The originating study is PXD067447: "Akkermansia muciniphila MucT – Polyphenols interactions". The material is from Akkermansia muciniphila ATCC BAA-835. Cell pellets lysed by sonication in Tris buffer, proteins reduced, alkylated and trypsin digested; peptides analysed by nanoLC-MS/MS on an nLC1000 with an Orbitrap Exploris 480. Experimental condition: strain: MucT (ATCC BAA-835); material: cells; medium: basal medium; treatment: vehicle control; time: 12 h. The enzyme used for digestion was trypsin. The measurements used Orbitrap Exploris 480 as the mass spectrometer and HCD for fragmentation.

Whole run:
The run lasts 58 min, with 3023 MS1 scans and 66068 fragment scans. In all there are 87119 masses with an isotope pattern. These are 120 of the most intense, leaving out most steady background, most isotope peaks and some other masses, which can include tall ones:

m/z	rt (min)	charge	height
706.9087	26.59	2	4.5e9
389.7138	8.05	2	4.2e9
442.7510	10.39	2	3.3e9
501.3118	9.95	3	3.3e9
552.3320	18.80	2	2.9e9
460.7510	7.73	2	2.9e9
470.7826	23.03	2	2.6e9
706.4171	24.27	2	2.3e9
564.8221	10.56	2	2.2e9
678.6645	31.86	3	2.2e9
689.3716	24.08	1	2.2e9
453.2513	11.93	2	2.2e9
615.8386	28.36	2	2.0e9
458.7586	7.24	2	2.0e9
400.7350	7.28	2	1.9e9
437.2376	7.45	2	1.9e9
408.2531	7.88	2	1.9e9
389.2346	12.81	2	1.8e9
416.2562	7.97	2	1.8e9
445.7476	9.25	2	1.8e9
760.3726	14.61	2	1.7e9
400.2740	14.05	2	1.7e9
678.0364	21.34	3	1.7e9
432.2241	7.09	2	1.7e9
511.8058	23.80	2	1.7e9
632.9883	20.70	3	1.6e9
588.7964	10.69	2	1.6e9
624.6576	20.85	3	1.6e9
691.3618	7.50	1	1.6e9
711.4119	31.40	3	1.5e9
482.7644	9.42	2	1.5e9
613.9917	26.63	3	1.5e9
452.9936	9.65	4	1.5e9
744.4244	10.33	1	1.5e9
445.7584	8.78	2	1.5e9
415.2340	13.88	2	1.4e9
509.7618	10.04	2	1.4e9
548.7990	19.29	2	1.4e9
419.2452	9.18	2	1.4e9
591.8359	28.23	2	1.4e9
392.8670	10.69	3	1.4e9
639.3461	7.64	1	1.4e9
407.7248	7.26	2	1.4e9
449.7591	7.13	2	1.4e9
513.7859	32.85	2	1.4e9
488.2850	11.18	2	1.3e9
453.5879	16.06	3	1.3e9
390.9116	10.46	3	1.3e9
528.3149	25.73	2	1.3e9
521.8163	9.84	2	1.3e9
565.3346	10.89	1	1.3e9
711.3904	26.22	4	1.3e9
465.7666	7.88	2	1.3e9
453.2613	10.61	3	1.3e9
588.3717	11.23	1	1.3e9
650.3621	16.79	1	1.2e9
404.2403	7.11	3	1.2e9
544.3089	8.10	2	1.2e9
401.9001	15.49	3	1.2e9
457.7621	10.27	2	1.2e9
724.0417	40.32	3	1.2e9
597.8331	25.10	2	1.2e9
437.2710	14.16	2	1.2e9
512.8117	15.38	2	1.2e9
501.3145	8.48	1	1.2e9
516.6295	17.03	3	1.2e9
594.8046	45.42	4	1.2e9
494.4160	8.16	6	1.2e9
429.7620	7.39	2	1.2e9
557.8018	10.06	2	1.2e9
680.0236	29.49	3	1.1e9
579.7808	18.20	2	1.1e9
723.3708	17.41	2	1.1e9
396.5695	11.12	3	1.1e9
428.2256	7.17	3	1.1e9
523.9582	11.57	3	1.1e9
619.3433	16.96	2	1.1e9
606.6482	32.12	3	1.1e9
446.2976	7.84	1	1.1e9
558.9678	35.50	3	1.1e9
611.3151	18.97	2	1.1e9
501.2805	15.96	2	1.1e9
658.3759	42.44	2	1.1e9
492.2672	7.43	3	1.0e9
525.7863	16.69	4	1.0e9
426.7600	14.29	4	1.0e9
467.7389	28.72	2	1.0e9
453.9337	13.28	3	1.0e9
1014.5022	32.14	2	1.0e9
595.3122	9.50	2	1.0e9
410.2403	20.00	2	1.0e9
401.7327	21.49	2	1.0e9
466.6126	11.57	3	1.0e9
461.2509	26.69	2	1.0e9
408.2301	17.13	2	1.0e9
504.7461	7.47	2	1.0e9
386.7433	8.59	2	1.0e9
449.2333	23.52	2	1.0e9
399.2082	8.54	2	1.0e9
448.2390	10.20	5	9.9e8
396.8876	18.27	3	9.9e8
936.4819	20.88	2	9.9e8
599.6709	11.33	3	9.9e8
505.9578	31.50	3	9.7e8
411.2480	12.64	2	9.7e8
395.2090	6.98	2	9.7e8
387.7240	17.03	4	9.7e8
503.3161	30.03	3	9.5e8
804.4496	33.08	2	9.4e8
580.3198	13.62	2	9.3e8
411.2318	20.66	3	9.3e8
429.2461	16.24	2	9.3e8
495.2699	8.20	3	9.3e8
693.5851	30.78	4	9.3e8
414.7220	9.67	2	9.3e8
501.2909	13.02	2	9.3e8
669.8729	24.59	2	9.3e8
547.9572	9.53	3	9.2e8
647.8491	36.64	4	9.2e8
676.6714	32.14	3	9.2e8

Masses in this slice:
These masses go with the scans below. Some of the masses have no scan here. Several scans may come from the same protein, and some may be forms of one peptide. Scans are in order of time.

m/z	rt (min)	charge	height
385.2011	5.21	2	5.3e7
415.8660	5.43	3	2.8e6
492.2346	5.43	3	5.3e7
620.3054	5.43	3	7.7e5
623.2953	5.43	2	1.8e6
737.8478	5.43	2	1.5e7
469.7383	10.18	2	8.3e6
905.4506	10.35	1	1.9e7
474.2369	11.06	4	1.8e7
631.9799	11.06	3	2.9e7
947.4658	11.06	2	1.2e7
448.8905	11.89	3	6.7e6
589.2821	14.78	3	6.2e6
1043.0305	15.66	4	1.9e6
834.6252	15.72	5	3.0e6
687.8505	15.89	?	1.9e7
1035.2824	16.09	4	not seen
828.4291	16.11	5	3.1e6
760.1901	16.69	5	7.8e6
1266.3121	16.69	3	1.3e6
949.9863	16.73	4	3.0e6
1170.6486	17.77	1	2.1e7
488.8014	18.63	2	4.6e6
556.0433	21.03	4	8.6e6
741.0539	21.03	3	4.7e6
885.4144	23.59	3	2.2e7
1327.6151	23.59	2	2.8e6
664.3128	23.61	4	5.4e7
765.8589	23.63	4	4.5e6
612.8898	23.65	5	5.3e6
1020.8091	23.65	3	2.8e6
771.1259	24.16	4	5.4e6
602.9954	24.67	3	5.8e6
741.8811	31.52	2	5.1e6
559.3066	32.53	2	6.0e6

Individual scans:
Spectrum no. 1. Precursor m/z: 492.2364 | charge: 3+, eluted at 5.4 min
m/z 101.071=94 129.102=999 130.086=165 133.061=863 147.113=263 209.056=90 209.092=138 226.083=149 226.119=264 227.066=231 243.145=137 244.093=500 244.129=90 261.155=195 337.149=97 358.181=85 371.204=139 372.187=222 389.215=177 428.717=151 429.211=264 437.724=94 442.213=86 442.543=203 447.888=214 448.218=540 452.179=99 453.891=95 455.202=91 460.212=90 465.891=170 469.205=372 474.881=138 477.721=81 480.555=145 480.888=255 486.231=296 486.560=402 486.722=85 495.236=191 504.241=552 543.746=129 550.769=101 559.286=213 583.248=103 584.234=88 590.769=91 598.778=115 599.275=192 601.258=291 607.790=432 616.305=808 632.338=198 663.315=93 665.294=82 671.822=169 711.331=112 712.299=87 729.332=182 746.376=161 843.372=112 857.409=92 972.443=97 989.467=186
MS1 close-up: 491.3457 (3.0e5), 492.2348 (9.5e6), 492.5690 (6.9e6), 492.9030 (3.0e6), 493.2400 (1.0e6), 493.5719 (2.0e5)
Marked peaks:
147.113 → y1
261.155 → y2
389.215 → y3
504.241 → y4
632.338 → y5
746.376 → y6
437.724 → y7 2+
989.467 → y8
495.236 → y8 2+
559.286 → y9 2+
616.305 → y10 2+
453.891 → y11 3+
244.093 → b2
486.231 → b4
601.258 → b5
543.746 → b9 2+
129.102 → y1-H2O
130.086 → y1-NH3
243.145 → y2-H2O
244.129 → y2-NH3
371.204 → y3-H2O
372.187 → y3-NH3
857.409 → y7-NH3
428.717 → y7-H2O 2+
429.211 → y7-NH3 2+
972.443 → y8-NH3
486.722 → y8-NH3 2+
550.769 → y9-NH3 2+
607.790 → y10-NH3 2+
671.822 → y11-NH3 2+
226.083 → b2-H2O
227.066 → b2-NH3
469.205 → b4-NH3
583.248 → b5-H2O
584.234 → b5-NH3
477.721 → b8-NH3 2+
486.560 → precursor-NH3 3+
101.071 → Q immonium
Possible peptides:
1) DQNKDQNKDQNK [confident, 99%]
From: von Willebrand factor type A (Amuc_1777, B2UMN9)

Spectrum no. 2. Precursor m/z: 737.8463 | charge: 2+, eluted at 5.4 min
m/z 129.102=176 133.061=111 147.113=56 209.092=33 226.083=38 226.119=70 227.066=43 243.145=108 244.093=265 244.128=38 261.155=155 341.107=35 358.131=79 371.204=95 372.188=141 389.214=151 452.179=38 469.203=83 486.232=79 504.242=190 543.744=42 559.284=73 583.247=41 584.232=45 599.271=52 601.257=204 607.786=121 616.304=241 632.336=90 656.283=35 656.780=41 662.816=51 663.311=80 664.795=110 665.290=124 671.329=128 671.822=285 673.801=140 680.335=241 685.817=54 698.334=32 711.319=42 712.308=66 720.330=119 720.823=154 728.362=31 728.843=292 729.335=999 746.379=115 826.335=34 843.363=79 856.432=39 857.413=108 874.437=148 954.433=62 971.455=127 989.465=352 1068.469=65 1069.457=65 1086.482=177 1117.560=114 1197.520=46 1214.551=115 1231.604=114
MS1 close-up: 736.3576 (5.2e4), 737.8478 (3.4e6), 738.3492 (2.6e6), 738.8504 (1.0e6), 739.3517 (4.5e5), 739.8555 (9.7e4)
Same neutral mass as scan 1, at another charge and at about the same time. Recurring here: that scan's y2, y3, y4, y5, y6, y8, y9 2+ and y10 2+.
Marked peaks:
147.113 → y1
261.155 → y2
389.214 → y3
504.242 → y4
632.336 → y5
746.379 → y6
874.437 → y7
989.465 → y8
1117.560 → y9
559.284 → y9 2+
1231.604 → y10
616.304 → y10 2+
680.335 → y11 2+
244.093 → b2
486.232 → b4
601.257 → b5
843.363 → b7
971.455 → b8
1086.482 → b9
543.744 → b9 2+
1214.551 → b10
664.795 → b11 2+
129.102 → y1-H2O
243.145 → y2-H2O
244.128 → y2-NH3
371.204 → y3-H2O
372.188 → y3-NH3
728.362 → y6-H2O
856.432 → y7-H2O
857.413 → y7-NH3
607.786 → y10-NH3 2+
671.329 → y11-H2O 2+
671.822 → y11-NH3 2+
226.083 → b2-H2O
227.066 → b2-NH3
341.107 → b3-NH3
469.203 → b4-NH3
583.247 → b5-H2O
584.232 → b5-NH3
826.335 → b7-NH3
954.433 → b8-NH3
1068.469 → b9-H2O
1069.457 → b9-NH3
1197.520 → b10-NH3
656.283 → b11-NH3 2+
728.843 → precursor-H2O 2+
729.335 → precursor-NH3 2+
656.780 → b11-NH3 2+ isotope
Possible peptides:
1) DQNKDQNKDQNK [confident, 99%]
From: von Willebrand factor type A (Amuc_1777, B2UMN9)

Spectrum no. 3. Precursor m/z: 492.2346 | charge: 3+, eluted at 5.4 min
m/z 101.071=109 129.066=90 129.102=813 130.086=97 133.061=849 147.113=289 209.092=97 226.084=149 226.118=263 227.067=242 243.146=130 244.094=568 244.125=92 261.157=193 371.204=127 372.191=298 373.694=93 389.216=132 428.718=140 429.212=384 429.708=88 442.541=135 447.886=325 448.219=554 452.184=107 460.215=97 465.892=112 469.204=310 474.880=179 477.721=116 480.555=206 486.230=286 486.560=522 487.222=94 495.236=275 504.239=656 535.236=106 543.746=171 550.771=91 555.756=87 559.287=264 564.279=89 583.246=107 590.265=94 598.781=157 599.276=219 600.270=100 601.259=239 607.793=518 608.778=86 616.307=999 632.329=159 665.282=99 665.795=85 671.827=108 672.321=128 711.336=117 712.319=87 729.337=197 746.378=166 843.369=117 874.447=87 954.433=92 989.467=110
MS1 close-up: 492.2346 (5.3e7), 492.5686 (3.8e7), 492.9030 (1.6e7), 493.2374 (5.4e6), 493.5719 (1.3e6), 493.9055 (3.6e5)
The same neutral mass as scan 2, at another charge and at about the same time. The peaks in common include that scan's y3, y4, y5, y6, y7, y8, y9 2+ and y10 2+.
Marked peaks:
147.113 → y1
261.157 → y2
389.216 → y3
504.239 → y4
632.329 → y5
746.378 → y6
373.694 → y6 2+
874.447 → y7
989.467 → y8
495.236 → y8 2+
559.287 → y9 2+
616.307 → y10 2+
244.094 → b2
486.230 → b4
601.259 → b5
843.369 → b7
543.746 → b9 2+
129.102 → y1-H2O
130.086 → y1-NH3
243.146 → y2-H2O
244.125 → y2-NH3
371.204 → y3-H2O
372.191 → y3-NH3
487.222 → y4-NH3
428.718 → y7-H2O 2+
429.212 → y7-NH3 2+
550.771 → y9-NH3 2+
607.793 → y10-NH3 2+
671.827 → y11-NH3 2+
226.084 → b2-H2O
227.067 → b2-NH3
469.204 → b4-NH3
583.246 → b5-H2O
954.433 → b8-NH3
477.721 → b8-NH3 2+
535.236 → b9-NH3 2+
486.560 → precursor-NH3 3+
101.071 → Q immonium
Possible peptides:
1) DQNKDQNKDQNK [confident, 99%]
From: von Willebrand factor type A (Amuc_1777, B2UMN9)

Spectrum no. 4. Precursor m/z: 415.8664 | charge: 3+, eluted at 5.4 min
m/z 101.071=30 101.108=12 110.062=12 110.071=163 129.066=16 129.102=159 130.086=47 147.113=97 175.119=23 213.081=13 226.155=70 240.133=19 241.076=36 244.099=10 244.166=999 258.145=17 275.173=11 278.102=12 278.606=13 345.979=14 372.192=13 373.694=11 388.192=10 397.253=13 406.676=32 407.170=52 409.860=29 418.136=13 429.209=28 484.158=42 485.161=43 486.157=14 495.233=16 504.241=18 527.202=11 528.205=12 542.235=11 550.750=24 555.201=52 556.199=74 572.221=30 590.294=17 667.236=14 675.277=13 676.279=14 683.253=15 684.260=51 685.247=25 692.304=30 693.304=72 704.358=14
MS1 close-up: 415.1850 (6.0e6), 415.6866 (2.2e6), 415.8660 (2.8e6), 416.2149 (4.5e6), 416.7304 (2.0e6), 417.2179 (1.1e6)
Marked peaks:
147.113 → y1
504.241 → y4
373.694 → y6 2+
495.233 → y8 2+
129.102 → y1-H2O
130.086 → y1-NH3
372.192 → y3-NH3
429.209 → y7-NH3 2+
550.750 → y9-NH3 2+
101.071 → a1
409.860 → precursor-H2O 3+
101.108 → K immonium
Possible peptides:
1) QQDQNKDQNK [probable, 90%]
From: von Willebrand factor type A (Amuc_1777, B2UMN9)
Apparently also in the isolation window: HCENAQK (2+), giving b2 241.076, y2 275.173, b4 484.158, b5 555.201, b6 683.253, y6 692.304

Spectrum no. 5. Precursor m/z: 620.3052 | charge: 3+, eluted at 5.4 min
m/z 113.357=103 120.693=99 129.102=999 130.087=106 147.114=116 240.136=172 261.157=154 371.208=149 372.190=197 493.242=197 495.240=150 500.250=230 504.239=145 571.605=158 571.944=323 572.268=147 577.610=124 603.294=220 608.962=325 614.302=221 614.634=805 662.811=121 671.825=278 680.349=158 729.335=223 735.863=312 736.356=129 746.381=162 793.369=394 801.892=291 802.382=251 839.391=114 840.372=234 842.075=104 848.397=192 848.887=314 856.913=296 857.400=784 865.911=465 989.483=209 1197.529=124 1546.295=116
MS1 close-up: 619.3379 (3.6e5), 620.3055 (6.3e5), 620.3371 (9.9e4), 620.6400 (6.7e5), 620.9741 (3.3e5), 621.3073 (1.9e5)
Against scan 1, this peptide measures about 384.21 Da heavier. The peaks in common include scan 1's y1, y2, y4, y6, y8 and y8 2+. Shifted by that mass, divided by the ion's charge: that scan's b9 2+ to 735.863 (b12 2+ here).
Marked peaks:
147.114 → y1
261.157 → y2
504.239 → y4
746.381 → y6
989.483 → y8
495.240 → y8 2+
680.349 → y11 2+
801.892 → y13 2+
865.911 → y14 2+
577.610 → y14 3+
500.250 → b4
493.242 → b8 2+
735.863 → b12 2+
856.913 → b14 2+
129.102 → y1-H2O
130.087 → y1-NH3
371.208 → y3-H2O
372.190 → y3-NH3
857.400 → y7-NH3
671.825 → y11-NH3 2+
729.335 → y12-NH3 2+
793.369 → y13-NH3 2+
240.136 → b2-NH3
848.397 → b14-NH3 2+
614.302 → precursor-H2O 3+
614.634 → precursor-NH3 3+
Possible peptides:
1) KQQDQNKDQNKDQNK [confident, 99%]
From: von Willebrand factor type A (Amuc_1777, B2UMN9)

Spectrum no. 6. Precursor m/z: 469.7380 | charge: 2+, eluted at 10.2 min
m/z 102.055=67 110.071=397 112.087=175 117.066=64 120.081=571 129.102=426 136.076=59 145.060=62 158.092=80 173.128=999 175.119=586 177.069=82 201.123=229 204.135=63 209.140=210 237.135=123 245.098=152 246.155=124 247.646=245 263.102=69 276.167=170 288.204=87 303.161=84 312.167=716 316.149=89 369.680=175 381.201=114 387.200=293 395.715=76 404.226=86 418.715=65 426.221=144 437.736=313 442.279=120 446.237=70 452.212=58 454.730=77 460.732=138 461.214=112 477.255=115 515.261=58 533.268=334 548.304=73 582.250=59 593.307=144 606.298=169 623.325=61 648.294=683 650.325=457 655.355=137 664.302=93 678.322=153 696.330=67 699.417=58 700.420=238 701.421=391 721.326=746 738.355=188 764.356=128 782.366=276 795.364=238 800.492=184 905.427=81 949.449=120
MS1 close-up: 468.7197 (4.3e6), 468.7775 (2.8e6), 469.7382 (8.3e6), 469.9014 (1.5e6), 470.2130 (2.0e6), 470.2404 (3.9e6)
Marked peaks:
175.119 → y1
623.325 → y4
312.167 → y4 2+
738.355 → y5
369.680 → y5 2+
426.221 → y6 2+
201.123 → b2
316.149 → b3
764.356 → b6
158.092 → y1-NH3
477.255 → y3-NH3
606.298 → y4-NH3
303.161 → y4-H2O 2+
721.326 → y5-NH3
173.128 → a2
460.732 → precursor-H2O 2+
102.055 → E immonium
112.087 → R-NH3 immonium
136.076 → Y immonium
Possible peptides:
1) SLDEYRR [probable, 95%]
From: von Willebrand factor type A (Amuc_1777, B2UMN9)

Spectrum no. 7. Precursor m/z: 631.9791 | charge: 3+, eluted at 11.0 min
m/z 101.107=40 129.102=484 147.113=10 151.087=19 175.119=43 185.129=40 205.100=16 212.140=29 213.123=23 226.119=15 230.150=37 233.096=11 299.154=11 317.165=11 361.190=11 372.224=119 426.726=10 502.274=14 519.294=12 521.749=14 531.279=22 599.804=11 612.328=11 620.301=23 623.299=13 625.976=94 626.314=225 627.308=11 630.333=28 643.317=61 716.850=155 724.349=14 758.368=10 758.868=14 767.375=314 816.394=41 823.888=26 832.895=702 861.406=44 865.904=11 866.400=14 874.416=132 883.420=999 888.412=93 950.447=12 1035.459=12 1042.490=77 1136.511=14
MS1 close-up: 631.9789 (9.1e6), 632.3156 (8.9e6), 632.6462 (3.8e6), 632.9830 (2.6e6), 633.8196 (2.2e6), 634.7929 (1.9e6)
Marked peaks:
175.119 → y1
502.274 → y4
630.333 → y5
816.394 → y7
1042.490 → y9
521.749 → y9 2+
599.804 → y10 2+
643.317 → y11 2+
716.850 → y12 2+
767.375 → y13 2+
832.895 → y14 2+
883.420 → y15 2+
230.150 → b2
361.190 → b3
426.726 → b7 2+
758.368 → y13-H2O 2+
758.868 → y13-NH3 2+
823.888 → y14-H2O 2+
874.416 → y15-H2O 2+
212.140 → b2-H2O
213.123 → b2-NH3
101.107 → a1
625.976 → precursor-H2O 3+
205.100 → internal-TM-CO
233.096 → internal-TM
Possible peptides:
1) KTMTFSRPEGEQQQAR [confident, 99%]
From: von Willebrand factor type A (Amuc_1777, B2UMN9)

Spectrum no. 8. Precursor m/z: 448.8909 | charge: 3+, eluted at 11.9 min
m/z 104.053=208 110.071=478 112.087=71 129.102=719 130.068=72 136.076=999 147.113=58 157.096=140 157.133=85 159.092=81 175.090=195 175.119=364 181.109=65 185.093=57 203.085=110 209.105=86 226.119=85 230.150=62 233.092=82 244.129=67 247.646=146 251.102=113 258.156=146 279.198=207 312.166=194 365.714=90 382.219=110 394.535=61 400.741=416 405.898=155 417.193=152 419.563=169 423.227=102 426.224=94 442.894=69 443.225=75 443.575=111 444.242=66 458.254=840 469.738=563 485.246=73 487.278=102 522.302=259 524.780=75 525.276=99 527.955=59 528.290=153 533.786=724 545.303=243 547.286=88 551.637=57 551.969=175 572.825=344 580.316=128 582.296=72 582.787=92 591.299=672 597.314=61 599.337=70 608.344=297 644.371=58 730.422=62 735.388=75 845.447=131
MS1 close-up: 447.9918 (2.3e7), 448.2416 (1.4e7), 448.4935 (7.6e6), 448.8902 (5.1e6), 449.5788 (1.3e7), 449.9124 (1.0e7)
Against scan 6, this peptide measures about 406.19 Da heavier. Recurring here: scan 6's y1, y4 2+ and y6 2+.
Marked peaks:
175.119 → y1
247.646 → y3 2+
312.166 → y4 2+
426.224 → y6 2+
469.738 → y7 2+
533.786 → y8 2+
591.299 → y9 2+
394.535 → y9 3+
524.780 → y8-H2O 2+
525.276 → y8-NH3 2+
582.296 → y9-H2O 2+
582.787 → y9-NH3 2+
251.102 → a2
444.242 → internal-DKSL
112.087 → R-NH3 immonium
136.076 → Y immonium
Possible peptides:
1) YDKSLDEYRR [confident, 99%]
From: von Willebrand factor type A (Amuc_1777, B2UMN9)

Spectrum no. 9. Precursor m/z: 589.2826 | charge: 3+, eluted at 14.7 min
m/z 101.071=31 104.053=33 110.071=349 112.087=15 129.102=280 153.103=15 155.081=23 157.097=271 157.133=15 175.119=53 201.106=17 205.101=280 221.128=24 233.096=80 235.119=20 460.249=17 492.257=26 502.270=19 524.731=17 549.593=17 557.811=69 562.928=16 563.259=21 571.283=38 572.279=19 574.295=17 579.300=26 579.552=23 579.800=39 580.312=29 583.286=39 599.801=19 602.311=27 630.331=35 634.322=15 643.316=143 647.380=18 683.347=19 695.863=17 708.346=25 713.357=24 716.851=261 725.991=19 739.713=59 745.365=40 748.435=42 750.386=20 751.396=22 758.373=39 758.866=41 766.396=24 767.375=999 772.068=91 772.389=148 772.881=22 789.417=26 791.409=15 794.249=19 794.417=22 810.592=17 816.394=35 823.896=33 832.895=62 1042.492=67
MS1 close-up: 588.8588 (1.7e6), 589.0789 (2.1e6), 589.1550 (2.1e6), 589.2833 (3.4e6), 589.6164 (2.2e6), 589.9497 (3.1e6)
Relative to scan 7, the neutral mass is about 128.09 Da lighter. Recurring here: scan 7's y5, y7, y9, y10 2+, y11 2+, y12 2+, y13 2+ and y14 2+. Moved by the same mass: scan 7's b3 to 233.096 (b2 here).
Marked peaks:
175.119 → y1
502.270 → y4
630.331 → y5
816.394 → y7
1042.492 → y9
599.801 → y10 2+
643.316 → y11 2+
716.851 → y12 2+
767.375 → y13 2+
832.895 → y14 2+
233.096 → b2
758.373 → y13-H2O 2+
758.866 → y13-NH3 2+
823.896 → y14-H2O 2+
205.101 → a2
492.257 → internal-TFSR
101.071 → Q immonium
104.053 → M immonium
112.087 → R-NH3 immonium
Possible peptides:
1) TMTFSRPEGEQQQAR [confident, 99%]
From: von Willebrand factor type A (Amuc_1777, B2UMN9)

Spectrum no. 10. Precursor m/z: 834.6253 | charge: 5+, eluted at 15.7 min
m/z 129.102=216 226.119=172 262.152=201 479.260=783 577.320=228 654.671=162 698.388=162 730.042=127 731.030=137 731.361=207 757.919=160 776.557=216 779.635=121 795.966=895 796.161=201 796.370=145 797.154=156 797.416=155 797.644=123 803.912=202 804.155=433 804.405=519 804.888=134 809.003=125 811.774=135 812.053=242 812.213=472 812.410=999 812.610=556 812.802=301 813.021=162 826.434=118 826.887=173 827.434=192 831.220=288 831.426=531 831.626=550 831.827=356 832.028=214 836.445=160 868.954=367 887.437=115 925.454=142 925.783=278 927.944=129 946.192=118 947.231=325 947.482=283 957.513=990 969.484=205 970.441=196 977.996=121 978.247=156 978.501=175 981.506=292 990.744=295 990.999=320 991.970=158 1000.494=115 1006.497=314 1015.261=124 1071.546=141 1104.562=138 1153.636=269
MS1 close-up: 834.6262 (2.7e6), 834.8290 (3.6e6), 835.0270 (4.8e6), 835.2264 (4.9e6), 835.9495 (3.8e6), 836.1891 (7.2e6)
Marked peaks:
262.152 → y2
957.513 → y9
479.260 → y9 2+
1153.636 → y11
577.320 → y11 2+
698.388 → y13 2+
868.954 → y16 2+
981.506 → y18 2+
654.671 → y18 3+
927.944 → b17 2+
1104.562 → b20 2+
925.454 → b25 3+
1071.546 → b29 3+
831.220 → precursor-NH3 5+
831.426 → precursor-NH3 5+ isotope
831.626 → precursor-NH3 5+ 2nd isotope
831.827 → precursor-NH3 5+ 3rd isotope
925.783 → b25 3+ isotope
Possible peptides:
1) LPSSPEKDRLPETSGMEKPQPQPEDNKPVPAAAQKESR [possible, 60%]
From: von Willebrand factor type A (Amuc_1777, B2UMN9), if the peptide is right

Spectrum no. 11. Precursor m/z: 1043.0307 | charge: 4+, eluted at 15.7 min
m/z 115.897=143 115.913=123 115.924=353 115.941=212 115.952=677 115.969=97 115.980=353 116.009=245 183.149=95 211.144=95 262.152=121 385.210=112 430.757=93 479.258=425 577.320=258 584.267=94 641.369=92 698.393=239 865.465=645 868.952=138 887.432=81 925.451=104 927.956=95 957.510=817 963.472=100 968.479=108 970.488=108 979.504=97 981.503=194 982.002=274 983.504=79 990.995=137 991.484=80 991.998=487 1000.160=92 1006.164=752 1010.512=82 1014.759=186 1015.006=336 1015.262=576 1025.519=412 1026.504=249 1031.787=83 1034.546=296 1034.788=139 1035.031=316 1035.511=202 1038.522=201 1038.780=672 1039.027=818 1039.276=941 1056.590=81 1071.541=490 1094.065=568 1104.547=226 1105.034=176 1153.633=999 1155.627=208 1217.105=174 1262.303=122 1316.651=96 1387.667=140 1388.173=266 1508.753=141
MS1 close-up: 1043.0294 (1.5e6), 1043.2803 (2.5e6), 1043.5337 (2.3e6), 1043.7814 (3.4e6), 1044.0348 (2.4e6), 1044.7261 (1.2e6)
Marked peaks:
262.152 → y2
957.510 → y9
479.258 → y9 2+
1056.590 → y10
1153.633 → y11
577.320 → y11 2+
641.369 → y12 2+
698.393 → y13 2+
868.952 → y16 2+
981.503 → y18 2+
1094.065 → y20 2+
1316.651 → y24 2+
1262.303 → y34 3+
1014.759 → y37 4+
211.144 → b2
385.210 → b4
1010.512 → b9
927.956 → b17 2+
991.998 → b18 2+
1104.547 → b20 2+
1217.105 → b22 2+
1387.667 → b25 2+
925.451 → b25 3+
963.472 → b26 3+
1508.753 → b27 2+
1006.164 → b27 3+
1038.522 → b28 3+
1071.541 → b29 3+
183.149 → a2
1038.780 → precursor-NH3 4+
584.267 → internal-PEDNK
982.002 → y18 2+ isotope
1015.006 → y37 4+ isotope
1015.262 → y37 4+ 2nd isotope
1039.027 → precursor-NH3 4+ isotope
1039.276 → precursor-NH3 4+ 2nd isotope
1388.173 → b25 2+ isotope
Possible peptides:
1) LPSSPEKDRLPETSGMEKPQPQPEDNKPVPAAAQKESR [probable, 90%]
From: von Willebrand factor type A (Amuc_1777, B2UMN9)

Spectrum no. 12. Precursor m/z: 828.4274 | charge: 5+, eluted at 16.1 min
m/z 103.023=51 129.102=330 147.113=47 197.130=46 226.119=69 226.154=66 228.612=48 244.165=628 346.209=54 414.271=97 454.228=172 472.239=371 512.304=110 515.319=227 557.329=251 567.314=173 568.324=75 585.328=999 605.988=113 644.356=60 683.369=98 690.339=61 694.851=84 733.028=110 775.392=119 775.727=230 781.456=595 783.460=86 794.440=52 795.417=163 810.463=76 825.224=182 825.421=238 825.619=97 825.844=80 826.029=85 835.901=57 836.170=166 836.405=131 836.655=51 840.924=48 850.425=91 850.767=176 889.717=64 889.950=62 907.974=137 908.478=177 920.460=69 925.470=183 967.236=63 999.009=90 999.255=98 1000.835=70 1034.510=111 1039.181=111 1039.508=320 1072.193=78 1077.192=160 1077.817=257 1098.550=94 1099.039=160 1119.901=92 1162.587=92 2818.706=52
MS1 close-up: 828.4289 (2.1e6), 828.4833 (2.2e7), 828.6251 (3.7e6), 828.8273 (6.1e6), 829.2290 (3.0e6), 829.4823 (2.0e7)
Marked peaks:
147.113 → y1
346.209 → y3
585.328 → y6
781.456 → y8
512.304 → y10 2+
795.417 → y15 2+
907.974 → y17 2+
1098.550 → b20 2+
1162.587 → b21 2+
775.392 → b21 3+
850.425 → b23 3+
925.470 → b25 3+
1000.835 → b27 3+
1039.181 → b28 3+
1077.192 → b29 3+
1119.901 → b30 3+
129.102 → y1-H2O
775.727 → b21 3+ isotope
908.478 → y17 2+ isotope
1039.508 → b28 3+ isotope
Possible peptides:
1) NARLPSSPEKDRLPETSGMEKPQPQPEDNKPVPAAAQK [probable, 90%]
From: von Willebrand factor type A (Amuc_1777, B2UMN9)

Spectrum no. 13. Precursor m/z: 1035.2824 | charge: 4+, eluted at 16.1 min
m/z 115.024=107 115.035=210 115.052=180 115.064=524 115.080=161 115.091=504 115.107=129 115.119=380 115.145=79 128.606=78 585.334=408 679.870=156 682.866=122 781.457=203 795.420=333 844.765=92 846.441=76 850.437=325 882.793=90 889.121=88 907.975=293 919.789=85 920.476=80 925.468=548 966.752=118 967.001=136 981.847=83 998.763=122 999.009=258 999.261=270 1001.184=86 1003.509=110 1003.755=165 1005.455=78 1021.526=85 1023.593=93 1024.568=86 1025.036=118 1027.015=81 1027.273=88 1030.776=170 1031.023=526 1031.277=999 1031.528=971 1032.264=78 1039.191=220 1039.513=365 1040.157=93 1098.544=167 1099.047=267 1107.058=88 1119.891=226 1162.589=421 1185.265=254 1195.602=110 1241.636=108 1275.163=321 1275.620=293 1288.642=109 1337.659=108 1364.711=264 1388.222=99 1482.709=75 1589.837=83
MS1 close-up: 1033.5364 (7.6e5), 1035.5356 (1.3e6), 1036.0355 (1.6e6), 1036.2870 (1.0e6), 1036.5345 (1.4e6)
Same neutral mass as scan 12, at another charge and at about the same time. The peaks in common include that scan's b23 3+, b25 3+, b28 3+, b30 3+, y6, y8, y15 2+ and y17 2+.
Marked peaks:
585.334 → y6
781.457 → y8
1023.593 → y10
1364.711 → y13
682.866 → y13 2+
1589.837 → y15
795.420 → y15 2+
907.975 → y17 2+
1337.659 → y25 2+
981.847 → y27 3+
1195.602 → b11
1098.544 → b20 2+
1162.589 → b21 2+
1275.163 → b23 2+
850.437 → b23 3+
882.793 → b24 3+
925.468 → b25 3+
1039.191 → b28 3+
1119.891 → b30 3+
1185.265 → b32 3+
1288.642 → b36 3+
1030.776 → precursor-H2O 4+
1031.023 → precursor-NH3 4+
1031.277 → precursor-NH3 4+ isotope
1031.528 → precursor-NH3 4+ 2nd isotope
1099.047 → b20 2+ isotope
Possible peptides:
1) NARLPSSPEKDRLPETSGMEKPQPQPEDNKPVPAAAQK [probable, 90%]
From: von Willebrand factor type A (Amuc_1777, B2UMN9)

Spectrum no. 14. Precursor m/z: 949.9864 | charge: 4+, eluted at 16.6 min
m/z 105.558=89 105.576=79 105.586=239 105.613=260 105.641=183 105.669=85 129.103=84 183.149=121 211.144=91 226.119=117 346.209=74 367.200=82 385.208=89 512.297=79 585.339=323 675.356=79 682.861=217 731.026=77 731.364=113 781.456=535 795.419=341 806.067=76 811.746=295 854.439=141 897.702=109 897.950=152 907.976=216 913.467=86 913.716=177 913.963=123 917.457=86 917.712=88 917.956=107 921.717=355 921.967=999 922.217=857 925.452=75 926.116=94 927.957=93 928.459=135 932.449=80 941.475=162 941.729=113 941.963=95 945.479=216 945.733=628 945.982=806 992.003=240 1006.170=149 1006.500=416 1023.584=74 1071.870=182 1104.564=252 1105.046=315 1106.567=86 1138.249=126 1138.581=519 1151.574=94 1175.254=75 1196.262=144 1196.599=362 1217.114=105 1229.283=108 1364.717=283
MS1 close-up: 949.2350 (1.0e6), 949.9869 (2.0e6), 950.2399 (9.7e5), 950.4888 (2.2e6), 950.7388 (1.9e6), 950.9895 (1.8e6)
Compared with scan 13, the neutral mass is about 341.18 Da lighter. Shared peaks include scan 13's y6, y8, y10, y13, y13 2+, y15 2+ and y17 2+. Moved by the same mass, divided by the ion's charge: scan 13's b20 2+ to 927.957 (b17 2+ here), b21 2+ to 992.003 (b18 2+ here), b23 2+ to 1104.564 (b20 2+ here), b25 3+ to 811.746 (b22 3+ here), b28 3+ to 925.452 (b25 3+ here).
Marked peaks:
346.209 → y3
585.339 → y6
781.456 → y8
1023.584 → y10
512.297 → y10 2+
1364.717 → y13
682.861 → y13 2+
795.419 → y15 2+
907.976 → y17 2+
1138.249 → y31 3+
1196.262 → y33 3+
921.717 → y34 4+
211.144 → b2
385.208 → b4
854.439 → b8
675.356 → b12 2+
927.957 → b17 2+
992.003 → b18 2+
1104.564 → b20 2+
1217.114 → b22 2+
811.746 → b22 3+
925.452 → b25 3+
1006.170 → b27 3+
129.103 → y1-H2O
367.200 → b4-H2O
1106.567 → b10-NH3
183.149 → a2
945.479 → precursor-H2O 4+
945.733 → precursor-NH3 4+
921.967 → y34 4+ isotope
922.217 → y34 4+ 2nd isotope
928.459 → b17 2+ isotope
945.982 → precursor-NH3 4+ isotope
1006.500 → b27 3+ isotope
1196.599 → y33 3+ isotope
Possible peptides:
1) LPSSPEKDRLPETSGMEKPQPQPEDNKPVPAAAQK [probable, 90%]
From: von Willebrand factor type A (Amuc_1777, B2UMN9)

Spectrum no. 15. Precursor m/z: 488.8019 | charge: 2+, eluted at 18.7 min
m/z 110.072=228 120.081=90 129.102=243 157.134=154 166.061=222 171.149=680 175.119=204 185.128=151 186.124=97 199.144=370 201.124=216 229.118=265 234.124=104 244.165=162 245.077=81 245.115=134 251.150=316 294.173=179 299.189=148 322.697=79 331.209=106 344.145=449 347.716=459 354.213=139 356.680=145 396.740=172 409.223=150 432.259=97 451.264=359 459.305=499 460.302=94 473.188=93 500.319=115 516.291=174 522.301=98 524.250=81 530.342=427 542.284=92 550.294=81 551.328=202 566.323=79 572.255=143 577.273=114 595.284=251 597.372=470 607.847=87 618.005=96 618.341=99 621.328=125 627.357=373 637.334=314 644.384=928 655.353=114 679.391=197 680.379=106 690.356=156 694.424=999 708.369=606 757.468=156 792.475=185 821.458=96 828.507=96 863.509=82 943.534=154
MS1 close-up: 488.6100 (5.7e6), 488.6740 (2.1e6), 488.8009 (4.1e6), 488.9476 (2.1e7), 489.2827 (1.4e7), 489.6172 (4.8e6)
Marked peaks:
175.119 → y1
551.328 → y4
679.391 → y5
792.475 → y6
396.740 → y6 2+
863.509 → y7
432.259 → y7 2+
185.128 → b2
157.134 → a2
120.081 → F immonium
Possible peptides:
1) LALQTFKR [probable, 90%]
From: von Willebrand factor type A (Amuc_1777, B2UMN9)
Apparently also in the isolation window: IHSAIDALNAGVRK (3+), giving b2 251.150, b4 409.223, y4 459.305, b5 522.301, y5 530.342, b6 637.334, y6 644.384, b7 708.369, y7 757.468, b8 821.458, y8 828.507, y9 943.534

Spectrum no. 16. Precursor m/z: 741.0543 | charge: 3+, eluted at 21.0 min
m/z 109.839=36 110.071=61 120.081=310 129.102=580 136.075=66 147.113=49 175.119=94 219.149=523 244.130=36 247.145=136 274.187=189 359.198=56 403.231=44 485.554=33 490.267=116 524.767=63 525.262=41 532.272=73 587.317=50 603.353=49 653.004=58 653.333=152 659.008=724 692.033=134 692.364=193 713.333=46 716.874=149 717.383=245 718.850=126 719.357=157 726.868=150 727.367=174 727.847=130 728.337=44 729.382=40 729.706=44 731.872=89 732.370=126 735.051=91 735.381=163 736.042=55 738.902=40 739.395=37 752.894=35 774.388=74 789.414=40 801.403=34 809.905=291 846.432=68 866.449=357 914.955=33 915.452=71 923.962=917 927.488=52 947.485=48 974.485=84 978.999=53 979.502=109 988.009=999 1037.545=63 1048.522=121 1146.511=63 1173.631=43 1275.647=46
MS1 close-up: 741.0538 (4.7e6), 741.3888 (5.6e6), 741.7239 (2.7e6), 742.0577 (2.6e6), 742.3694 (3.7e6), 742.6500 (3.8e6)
Marked peaks:
175.119 → y1
274.187 → y2
403.231 → y3
532.272 → y4
717.383 → y6
359.198 → y6 2+
846.432 → y7
947.485 → y8
1048.522 → y9
524.767 → y9 2+
716.874 → y12 2+
774.388 → y13 2+
809.905 → y14 2+
866.449 → y15 2+
923.962 → y16 2+
988.009 → y17 2+
659.008 → y17 3+
1037.545 → y18 2+
692.033 → y18 3+
247.145 → b2
490.267 → b4
603.353 → b5
789.414 → b7
1173.631 → b10
587.317 → b10 2+
752.894 → b13 2+
974.485 → b17 2+
914.955 → y16-H2O 2+
915.452 → y16-NH3 2+
978.999 → y17-H2O 2+
979.502 → y17-NH3 2+
219.149 → a2
735.051 → precursor-H2O 3+
735.381 → precursor-NH3 3+
244.130 → internal-KD
120.081 → F immonium
692.364 → y18 3+ isotope
Possible peptides:
1) FVKDIADRLDTTEGKEEVR [confident, 99%]
From: von Willebrand factor type A (Amuc_1777, B2UMN9)

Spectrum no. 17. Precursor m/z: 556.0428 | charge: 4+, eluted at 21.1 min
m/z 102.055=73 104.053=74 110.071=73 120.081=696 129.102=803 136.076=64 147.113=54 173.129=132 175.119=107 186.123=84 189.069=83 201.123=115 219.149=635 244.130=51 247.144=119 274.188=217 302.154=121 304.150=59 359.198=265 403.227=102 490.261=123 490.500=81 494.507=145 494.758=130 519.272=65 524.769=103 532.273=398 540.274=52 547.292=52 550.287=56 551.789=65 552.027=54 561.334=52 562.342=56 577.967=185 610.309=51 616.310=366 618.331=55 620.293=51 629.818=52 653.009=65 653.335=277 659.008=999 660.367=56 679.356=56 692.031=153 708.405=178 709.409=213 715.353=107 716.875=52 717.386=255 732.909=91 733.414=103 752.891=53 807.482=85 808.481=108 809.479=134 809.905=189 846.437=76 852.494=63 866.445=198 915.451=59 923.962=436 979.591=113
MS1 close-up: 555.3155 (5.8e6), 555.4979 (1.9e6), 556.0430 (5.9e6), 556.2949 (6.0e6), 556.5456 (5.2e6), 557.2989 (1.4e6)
Same neutral mass as scan 16, in a different charge state and at about the same time. Recurring here: scan 16's y7, y9 2+, y12 2+, y14 2+, y15 2+, y16 2+, y17 3+ and y18 3+.
Marked peaks:
175.119 → y1
274.188 → y2
403.227 → y3
532.273 → y4
660.367 → y5
717.386 → y6
359.198 → y6 2+
846.437 → y7
524.769 → y9 2+
716.875 → y12 2+
809.905 → y14 2+
540.274 → y14 3+
866.445 → y15 2+
577.967 → y15 3+
923.962 → y16 2+
616.310 → y16 3+
659.008 → y17 3+
494.507 → y17 4+
692.031 → y18 3+
519.272 → y18 4+
247.144 → b2
490.261 → b4
752.891 → b13 2+
629.818 → y11-H2O 2+
915.451 → y16-NH3 2+
679.356 → b12-H2O 2+
219.149 → a2
551.789 → precursor-NH3 4+
186.123 → internal-GK
244.130 → internal-KD
102.055 → E immonium
120.081 → F immonium
494.758 → y17 4+ isotope
Possible peptides:
1) FVKDIADRLDTTEGKEEVR [confident, 99%]
From: von Willebrand factor type A (Amuc_1777, B2UMN9)

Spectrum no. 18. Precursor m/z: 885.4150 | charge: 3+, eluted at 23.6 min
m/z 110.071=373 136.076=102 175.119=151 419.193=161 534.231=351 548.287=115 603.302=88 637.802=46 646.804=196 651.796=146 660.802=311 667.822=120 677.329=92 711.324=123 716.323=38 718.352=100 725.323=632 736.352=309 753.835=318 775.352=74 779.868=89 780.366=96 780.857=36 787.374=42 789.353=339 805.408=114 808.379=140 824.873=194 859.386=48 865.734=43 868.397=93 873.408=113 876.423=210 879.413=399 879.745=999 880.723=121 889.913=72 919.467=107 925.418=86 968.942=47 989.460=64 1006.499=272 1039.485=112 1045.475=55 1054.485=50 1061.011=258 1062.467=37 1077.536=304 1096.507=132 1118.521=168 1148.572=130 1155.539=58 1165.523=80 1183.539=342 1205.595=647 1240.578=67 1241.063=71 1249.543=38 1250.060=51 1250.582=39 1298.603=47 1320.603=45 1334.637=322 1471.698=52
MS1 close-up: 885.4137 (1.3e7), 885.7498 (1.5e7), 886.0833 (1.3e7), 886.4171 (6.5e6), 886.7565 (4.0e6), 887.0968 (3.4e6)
Marked peaks:
175.119 → y1
548.287 → y4
677.329 → y5
919.467 → y7
1006.499 → y8
1077.536 → y9
1148.572 → y10
1205.595 → y11
603.302 → y11 2+
1334.637 → y12
667.822 → y12 2+
1471.698 → y13
736.352 → y13 2+
779.868 → y14 2+
808.379 → y15 2+
889.913 → y16 2+
968.942 → y18 2+
1061.011 → y20 2+
534.231 → b4
718.352 → b6
876.423 → b8
1039.485 → b9
1096.507 → b10
1183.539 → b11
1320.603 → b12
660.802 → b12 2+
725.323 → b13 2+
753.835 → b14 2+
789.353 → b15 2+
824.873 → b16 2+
925.418 → b18 2+
989.460 → b19 2+
1241.063 → y23-NH3 2+
787.374 → b7-H2O
1165.523 → b11-H2O
651.796 → b12-H2O 2+
716.323 → b13-H2O 2+
1155.539 → a11
879.413 → precursor-H2O 3+
879.745 → precursor-NH3 3+
110.071 → H immonium
136.076 → Y immonium
780.366 → y14 2+ isotope
Possible peptides:
1) RFDDALSAYGSHEGAASNKEEMLR [confident, 99%]
From: von Willebrand factor type A (Amuc_1777, B2UMN9)

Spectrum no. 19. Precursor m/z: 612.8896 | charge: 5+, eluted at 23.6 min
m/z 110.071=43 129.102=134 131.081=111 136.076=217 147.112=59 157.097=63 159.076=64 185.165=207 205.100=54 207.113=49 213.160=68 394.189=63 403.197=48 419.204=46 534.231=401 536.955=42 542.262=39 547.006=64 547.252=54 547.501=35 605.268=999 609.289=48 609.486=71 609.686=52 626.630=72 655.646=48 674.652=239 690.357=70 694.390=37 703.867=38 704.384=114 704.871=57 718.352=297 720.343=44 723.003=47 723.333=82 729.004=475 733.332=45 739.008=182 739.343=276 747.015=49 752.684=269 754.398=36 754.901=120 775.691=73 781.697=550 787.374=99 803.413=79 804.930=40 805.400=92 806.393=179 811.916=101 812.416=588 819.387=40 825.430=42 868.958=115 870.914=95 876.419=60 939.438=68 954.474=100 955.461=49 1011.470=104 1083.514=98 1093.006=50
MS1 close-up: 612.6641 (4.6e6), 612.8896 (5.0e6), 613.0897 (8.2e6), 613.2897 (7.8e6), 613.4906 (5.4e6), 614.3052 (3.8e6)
Relative to scan 18, this peptide measures about 406.19 Da heavier. Recurring here: that scan's b4, b6 and b8. Shifted by that mass, divided by the ion's charge: scan 18's y4 to 954.474 (y7 here), y5 to 1083.514 (y8 here), y11 2+ to 806.393 (y14 2+ here), y12 2+ to 870.914 (y15 2+ here), y13 2+ to 939.438 (y16 2+ here).
Marked peaks:
147.112 → y1
694.390 → y5
825.430 → y6
954.474 → y7
1083.514 → y8
542.262 → y8 2+
806.393 → y14 2+
870.914 → y15 2+
939.438 → y16 2+
626.630 → y16 3+
655.646 → y17 3+
1011.470 → y18 2+
674.652 → y18 3+
1093.006 → y19 2+
729.004 → y19 3+
752.684 → y20 3+
781.697 → y21 3+
819.387 → y22 3+
419.204 → b3
534.231 → b4
605.268 → b5
718.352 → b6
403.197 → b7 2+
876.419 → b8
129.102 → y1-H2O
787.374 → b7-H2O
394.189 → b7-H2O 2+
690.357 → a6
609.289 → precursor-H2O 5+
609.486 → precursor-NH3 5+
131.081 → internal-SA-CO
159.076 → internal-SA
110.071 → H immonium
136.076 → Y immonium
609.686 → precursor-NH3 5+ isotope
Possible peptides:
1) RFDDALSAYGSHEGAASNKEEMLRYDK [confident, 99%]
From: von Willebrand factor type A (Amuc_1777, B2UMN9)

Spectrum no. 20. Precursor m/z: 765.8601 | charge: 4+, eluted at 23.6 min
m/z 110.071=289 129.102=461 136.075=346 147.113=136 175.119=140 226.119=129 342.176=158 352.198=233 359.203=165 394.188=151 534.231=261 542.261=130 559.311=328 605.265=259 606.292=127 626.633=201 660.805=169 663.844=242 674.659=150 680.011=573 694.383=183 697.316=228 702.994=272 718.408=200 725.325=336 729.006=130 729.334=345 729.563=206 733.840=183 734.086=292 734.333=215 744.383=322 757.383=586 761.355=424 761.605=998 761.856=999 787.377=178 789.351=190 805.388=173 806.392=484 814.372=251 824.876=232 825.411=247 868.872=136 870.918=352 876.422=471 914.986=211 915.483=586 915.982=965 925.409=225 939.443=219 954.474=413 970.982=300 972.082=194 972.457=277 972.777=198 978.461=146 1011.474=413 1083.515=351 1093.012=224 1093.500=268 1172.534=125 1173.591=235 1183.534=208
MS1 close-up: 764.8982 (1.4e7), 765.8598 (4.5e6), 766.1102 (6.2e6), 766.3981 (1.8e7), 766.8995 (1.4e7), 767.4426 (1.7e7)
The same neutral mass as scan 19, in a different charge state and at about the same time. The peaks in common include that scan's y14 2+, y15 2+, y16 2+, y16 3+, y18 2+, y18 3+, y19 2+ and y19 3+.
Marked peaks:
147.113 → y1
694.383 → y5
954.474 → y7
1083.515 → y8
542.261 → y8 2+
806.392 → y14 2+
870.918 → y15 2+
939.443 → y16 2+
626.633 → y16 3+
1011.474 → y18 2+
674.659 → y18 3+
1093.012 → y19 2+
729.006 → y19 3+
534.231 → b4
605.265 → b5
805.388 → b7
876.422 → b8
1183.534 → b11
660.805 → b12 2+
725.325 → b13 2+
789.351 → b15 2+
824.876 → b16 2+
925.409 → b18 2+
702.994 → b20 3+
129.102 → y1-H2O
733.840 → y12-NH3 2+
787.377 → b7-H2O
394.188 → b7-H2O 2+
761.355 → precursor-H2O 4+
761.605 → precursor-NH3 4+
110.071 → H immonium
136.075 → Y immonium
761.856 → precursor-NH3 4+ isotope
Possible peptides:
1) RFDDALSAYGSHEGAASNKEEMLRYDK [confident, 99%]
From: von Willebrand factor type A (Amuc_1777, B2UMN9)

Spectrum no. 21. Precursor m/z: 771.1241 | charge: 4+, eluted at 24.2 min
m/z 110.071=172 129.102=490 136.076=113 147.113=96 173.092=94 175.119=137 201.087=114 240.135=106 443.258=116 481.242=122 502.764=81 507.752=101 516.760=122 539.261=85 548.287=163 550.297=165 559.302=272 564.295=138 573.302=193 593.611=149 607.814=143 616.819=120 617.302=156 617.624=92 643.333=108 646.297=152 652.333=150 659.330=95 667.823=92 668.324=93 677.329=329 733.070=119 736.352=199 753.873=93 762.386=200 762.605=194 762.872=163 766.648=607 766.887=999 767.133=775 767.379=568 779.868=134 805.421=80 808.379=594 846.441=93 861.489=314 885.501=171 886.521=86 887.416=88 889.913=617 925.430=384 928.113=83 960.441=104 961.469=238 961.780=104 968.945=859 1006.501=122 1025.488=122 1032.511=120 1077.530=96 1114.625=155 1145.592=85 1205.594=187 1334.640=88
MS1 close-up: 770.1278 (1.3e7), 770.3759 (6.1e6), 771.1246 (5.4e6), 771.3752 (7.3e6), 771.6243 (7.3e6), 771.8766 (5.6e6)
Compared with scan 18, this peptide measures about 427.24 Da heavier. Shared peaks include scan 18's y11, y12, y12 2+, y13 2+, y14 2+, y15 2+, y16 2+ and y18 2+. Shifted by that mass: scan 18's b4 to 961.469 (b8 here), b6 to 1145.592 (b10 here).
Marked peaks:
175.119 → y1
548.287 → y4
677.329 → y5
805.421 → y6
1006.501 → y8
1077.530 → y9
1205.594 → y11
1334.640 → y12
667.823 → y12 2+
736.352 → y13 2+
779.868 → y14 2+
808.379 → y15 2+
889.913 → y16 2+
593.611 → y16 3+
925.430 → y17 2+
968.945 → y18 2+
646.297 → y18 3+
1025.488 → y19 2+
928.113 → y25 3+
201.087 → b2
846.441 → b7
961.469 → b8
481.242 → b8 2+
1032.511 → b9
516.760 → b9 2+
1145.592 → b10
573.302 → b10 2+
616.819 → b11 2+
652.333 → b12 2+
762.386 → b14 2+
960.441 → y18-NH3 2+
507.752 → b9-H2O 2+
564.295 → b10-H2O 2+
607.814 → b11-H2O 2+
643.333 → b12-H2O 2+
753.873 → b14-NH3 2+
173.092 → a2
110.071 → H immonium
136.076 → Y immonium
668.324 → y12 2+ isotope
Possible peptides:
1) EAVKRFDDALSAYGSHEGAASNKEEMLR [confident, 99%]
From: von Willebrand factor type A (Amuc_1777, B2UMN9)

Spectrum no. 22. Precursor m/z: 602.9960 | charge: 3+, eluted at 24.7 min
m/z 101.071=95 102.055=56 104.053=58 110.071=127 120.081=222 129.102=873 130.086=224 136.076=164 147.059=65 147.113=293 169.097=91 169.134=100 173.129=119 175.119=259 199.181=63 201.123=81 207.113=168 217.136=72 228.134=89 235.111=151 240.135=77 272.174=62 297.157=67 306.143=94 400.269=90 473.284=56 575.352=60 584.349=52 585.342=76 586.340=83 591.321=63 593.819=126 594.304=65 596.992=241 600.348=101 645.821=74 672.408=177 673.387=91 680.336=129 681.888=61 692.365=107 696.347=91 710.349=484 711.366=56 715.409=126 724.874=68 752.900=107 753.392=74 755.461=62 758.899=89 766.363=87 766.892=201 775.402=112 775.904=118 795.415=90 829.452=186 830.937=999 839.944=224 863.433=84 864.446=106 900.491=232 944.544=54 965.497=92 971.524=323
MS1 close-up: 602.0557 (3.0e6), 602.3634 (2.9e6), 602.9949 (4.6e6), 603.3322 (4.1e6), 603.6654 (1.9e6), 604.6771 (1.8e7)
Marked peaks:
147.113 → y1
681.888 → y10 2+
201.123 → b2
645.821 → b10 2+
710.349 → b11 2+
766.892 → b12 2+
830.937 → b13 2+
129.102 → y1-H2O
130.086 → y1-NH3
673.387 → y10-NH3 2+
795.415 → y12-NH3 2+
173.129 → a2
596.992 → precursor-H2O 3+
101.071 → Q immonium
102.055 → E immonium
136.076 → Y immonium
Possible peptides:
1) SLDEYRRQLEELKK [probable, 90%]
From: von Willebrand factor type A (Amuc_1777, B2UMN9)
Apparently also in the isolation window: AYAANLENIAR (2+), giving y1 175.119, b3 306.143, y4 473.284, y6 715.409, y7 829.452, y8 900.491, y9 971.524

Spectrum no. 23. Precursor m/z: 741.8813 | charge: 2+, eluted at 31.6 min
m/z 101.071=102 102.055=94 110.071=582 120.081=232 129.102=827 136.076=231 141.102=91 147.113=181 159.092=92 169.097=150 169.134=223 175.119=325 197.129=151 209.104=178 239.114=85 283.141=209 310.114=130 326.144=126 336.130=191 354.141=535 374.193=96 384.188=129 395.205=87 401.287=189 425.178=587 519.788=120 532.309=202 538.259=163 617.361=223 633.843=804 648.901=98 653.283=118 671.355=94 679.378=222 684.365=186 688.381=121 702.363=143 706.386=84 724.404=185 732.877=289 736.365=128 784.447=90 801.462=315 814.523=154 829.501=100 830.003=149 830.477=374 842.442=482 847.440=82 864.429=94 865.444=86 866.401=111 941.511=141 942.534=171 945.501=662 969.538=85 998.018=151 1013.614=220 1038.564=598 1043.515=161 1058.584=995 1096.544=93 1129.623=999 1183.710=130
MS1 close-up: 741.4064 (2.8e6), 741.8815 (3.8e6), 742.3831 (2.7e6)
Marked peaks:
175.119 → y1
401.287 → y3
617.361 → y5
830.477 → y7
945.501 → y8
1058.584 → y9
1129.623 → y10
633.843 → y11 2+
684.365 → y12 2+
354.141 → b3
425.178 → b4
538.259 → b5
653.283 → b6
866.401 → b8
336.130 → b3-H2O
326.144 → a3
732.877 → precursor-H2O 2+
209.104 → internal-HA
239.114 → internal-TH
110.071 → H immonium
Possible peptides:
1) DTHALDNVTDLIR [confident, 99%]
From: von Willebrand factor type A (Amuc_1777, B2UMN9)

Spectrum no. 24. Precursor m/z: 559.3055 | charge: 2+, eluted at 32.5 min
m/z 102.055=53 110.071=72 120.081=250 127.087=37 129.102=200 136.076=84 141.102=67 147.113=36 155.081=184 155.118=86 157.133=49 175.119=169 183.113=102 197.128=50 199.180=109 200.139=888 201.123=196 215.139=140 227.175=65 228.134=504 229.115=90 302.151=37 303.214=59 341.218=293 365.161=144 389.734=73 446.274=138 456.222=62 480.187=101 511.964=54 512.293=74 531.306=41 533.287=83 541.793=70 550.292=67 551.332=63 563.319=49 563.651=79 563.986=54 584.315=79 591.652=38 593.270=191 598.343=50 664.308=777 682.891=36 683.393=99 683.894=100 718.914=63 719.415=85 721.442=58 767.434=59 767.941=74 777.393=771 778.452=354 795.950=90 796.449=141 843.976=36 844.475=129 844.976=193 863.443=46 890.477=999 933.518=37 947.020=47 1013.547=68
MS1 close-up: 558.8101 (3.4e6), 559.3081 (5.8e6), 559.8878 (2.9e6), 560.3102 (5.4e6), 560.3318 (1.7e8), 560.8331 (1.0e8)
Marked peaks:
175.119 → y1
365.161 → y3
480.187 → y4
593.270 → y5
664.308 → y6
777.393 → y7
890.477 → y8
228.134 → b2
341.218 → b3
200.139 → a2
199.180 → internal-IL-CO
227.175 → internal-IL
Possible peptides:
1) NILIAIDCSR [confident, 99%]
From: von Willebrand factor type A (Amuc_1777, B2UMN9)

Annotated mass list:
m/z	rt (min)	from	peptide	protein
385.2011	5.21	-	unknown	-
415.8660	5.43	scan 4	QQDQNKDQNK	von Willebrand factor type A (B2UMN9)
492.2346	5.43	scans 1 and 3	DQNKDQNKDQNK	von Willebrand factor type A (B2UMN9)
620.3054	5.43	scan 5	KQQDQNKDQNKDQNK	von Willebrand factor type A (B2UMN9)
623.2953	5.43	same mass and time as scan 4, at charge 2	QQDQNKDQNK	von Willebrand factor type A (B2UMN9)
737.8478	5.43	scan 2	DQNKDQNKDQNK	von Willebrand factor type A (B2UMN9)
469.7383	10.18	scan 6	SLDEYRR	von Willebrand factor type A (B2UMN9)
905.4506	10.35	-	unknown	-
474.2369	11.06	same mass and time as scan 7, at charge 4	KTMTFSRPEGEQQQAR	von Willebrand factor type A (B2UMN9)
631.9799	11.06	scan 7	KTMTFSRPEGEQQQAR	von Willebrand factor type A (B2UMN9)
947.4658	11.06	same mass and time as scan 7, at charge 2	KTMTFSRPEGEQQQAR	von Willebrand factor type A (B2UMN9)
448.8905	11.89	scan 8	YDKSLDEYRR	von Willebrand factor type A (B2UMN9)
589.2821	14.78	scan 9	TMTFSRPEGEQQQAR	von Willebrand factor type A (B2UMN9)
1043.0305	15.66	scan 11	LPSSPEKDRLPETSGMEKPQPQPEDNKPVPAAAQKESR	von Willebrand factor type A (B2UMN9)
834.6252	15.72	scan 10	LPSSPEKDRLPETSGMEKPQPQPEDNKPVPAAAQKESR (uncertain)	von Willebrand factor type A (B2UMN9), if the peptide is right
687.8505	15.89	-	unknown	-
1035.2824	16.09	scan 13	NARLPSSPEKDRLPETSGMEKPQPQPEDNKPVPAAAQK	von Willebrand factor type A (B2UMN9)
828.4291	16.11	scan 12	NARLPSSPEKDRLPETSGMEKPQPQPEDNKPVPAAAQK	von Willebrand factor type A (B2UMN9)
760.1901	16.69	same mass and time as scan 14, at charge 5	LPSSPEKDRLPETSGMEKPQPQPEDNKPVPAAAQK	von Willebrand factor type A (B2UMN9)
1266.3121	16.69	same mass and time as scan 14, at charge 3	LPSSPEKDRLPETSGMEKPQPQPEDNKPVPAAAQK	von Willebrand factor type A (B2UMN9)
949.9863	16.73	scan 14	LPSSPEKDRLPETSGMEKPQPQPEDNKPVPAAAQK	von Willebrand factor type A (B2UMN9)
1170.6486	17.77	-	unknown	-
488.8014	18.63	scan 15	LALQTFKR	von Willebrand factor type A (B2UMN9)
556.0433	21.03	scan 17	FVKDIADRLDTTEGKEEVR	von Willebrand factor type A (B2UMN9)
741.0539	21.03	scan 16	FVKDIADRLDTTEGKEEVR	von Willebrand factor type A (B2UMN9)
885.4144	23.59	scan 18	RFDDALSAYGSHEGAASNKEEMLR	von Willebrand factor type A (B2UMN9)
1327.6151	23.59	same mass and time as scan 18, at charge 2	RFDDALSAYGSHEGAASNKEEMLR	von Willebrand factor type A (B2UMN9)
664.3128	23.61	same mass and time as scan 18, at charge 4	RFDDALSAYGSHEGAASNKEEMLR	von Willebrand factor type A (B2UMN9)
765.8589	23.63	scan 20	RFDDALSAYGSHEGAASNKEEMLRYDK	von Willebrand factor type A (B2UMN9)
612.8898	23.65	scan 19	RFDDALSAYGSHEGAASNKEEMLRYDK	von Willebrand factor type A (B2UMN9)
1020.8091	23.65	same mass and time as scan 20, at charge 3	RFDDALSAYGSHEGAASNKEEMLRYDK	von Willebrand factor type A (B2UMN9)
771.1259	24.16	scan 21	EAVKRFDDALSAYGSHEGAASNKEEMLR	von Willebrand factor type A (B2UMN9)
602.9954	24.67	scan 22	SLDEYRRQLEELKK	von Willebrand factor type A (B2UMN9)
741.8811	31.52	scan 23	DTHALDNVTDLIR	von Willebrand factor type A (B2UMN9)
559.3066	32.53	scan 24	NILIAIDCSR	von Willebrand factor type A (B2UMN9)

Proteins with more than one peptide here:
- Scans 1, 2, 3, 4, 5, 6, 7, 8, 9, 11, 12, 13, 14, 15, 16, 17, 18, 19, 20, 21, 22, 23 and 24: 18 peptides of von Willebrand factor type A (Amuc_1777, B2UMN9). These scans cover residues 90-99, 177-184, 284-302, 362-374, 452-467, 494-538, 546-560 and 677-717 of its 754 residues. Scan 10 may belong here too.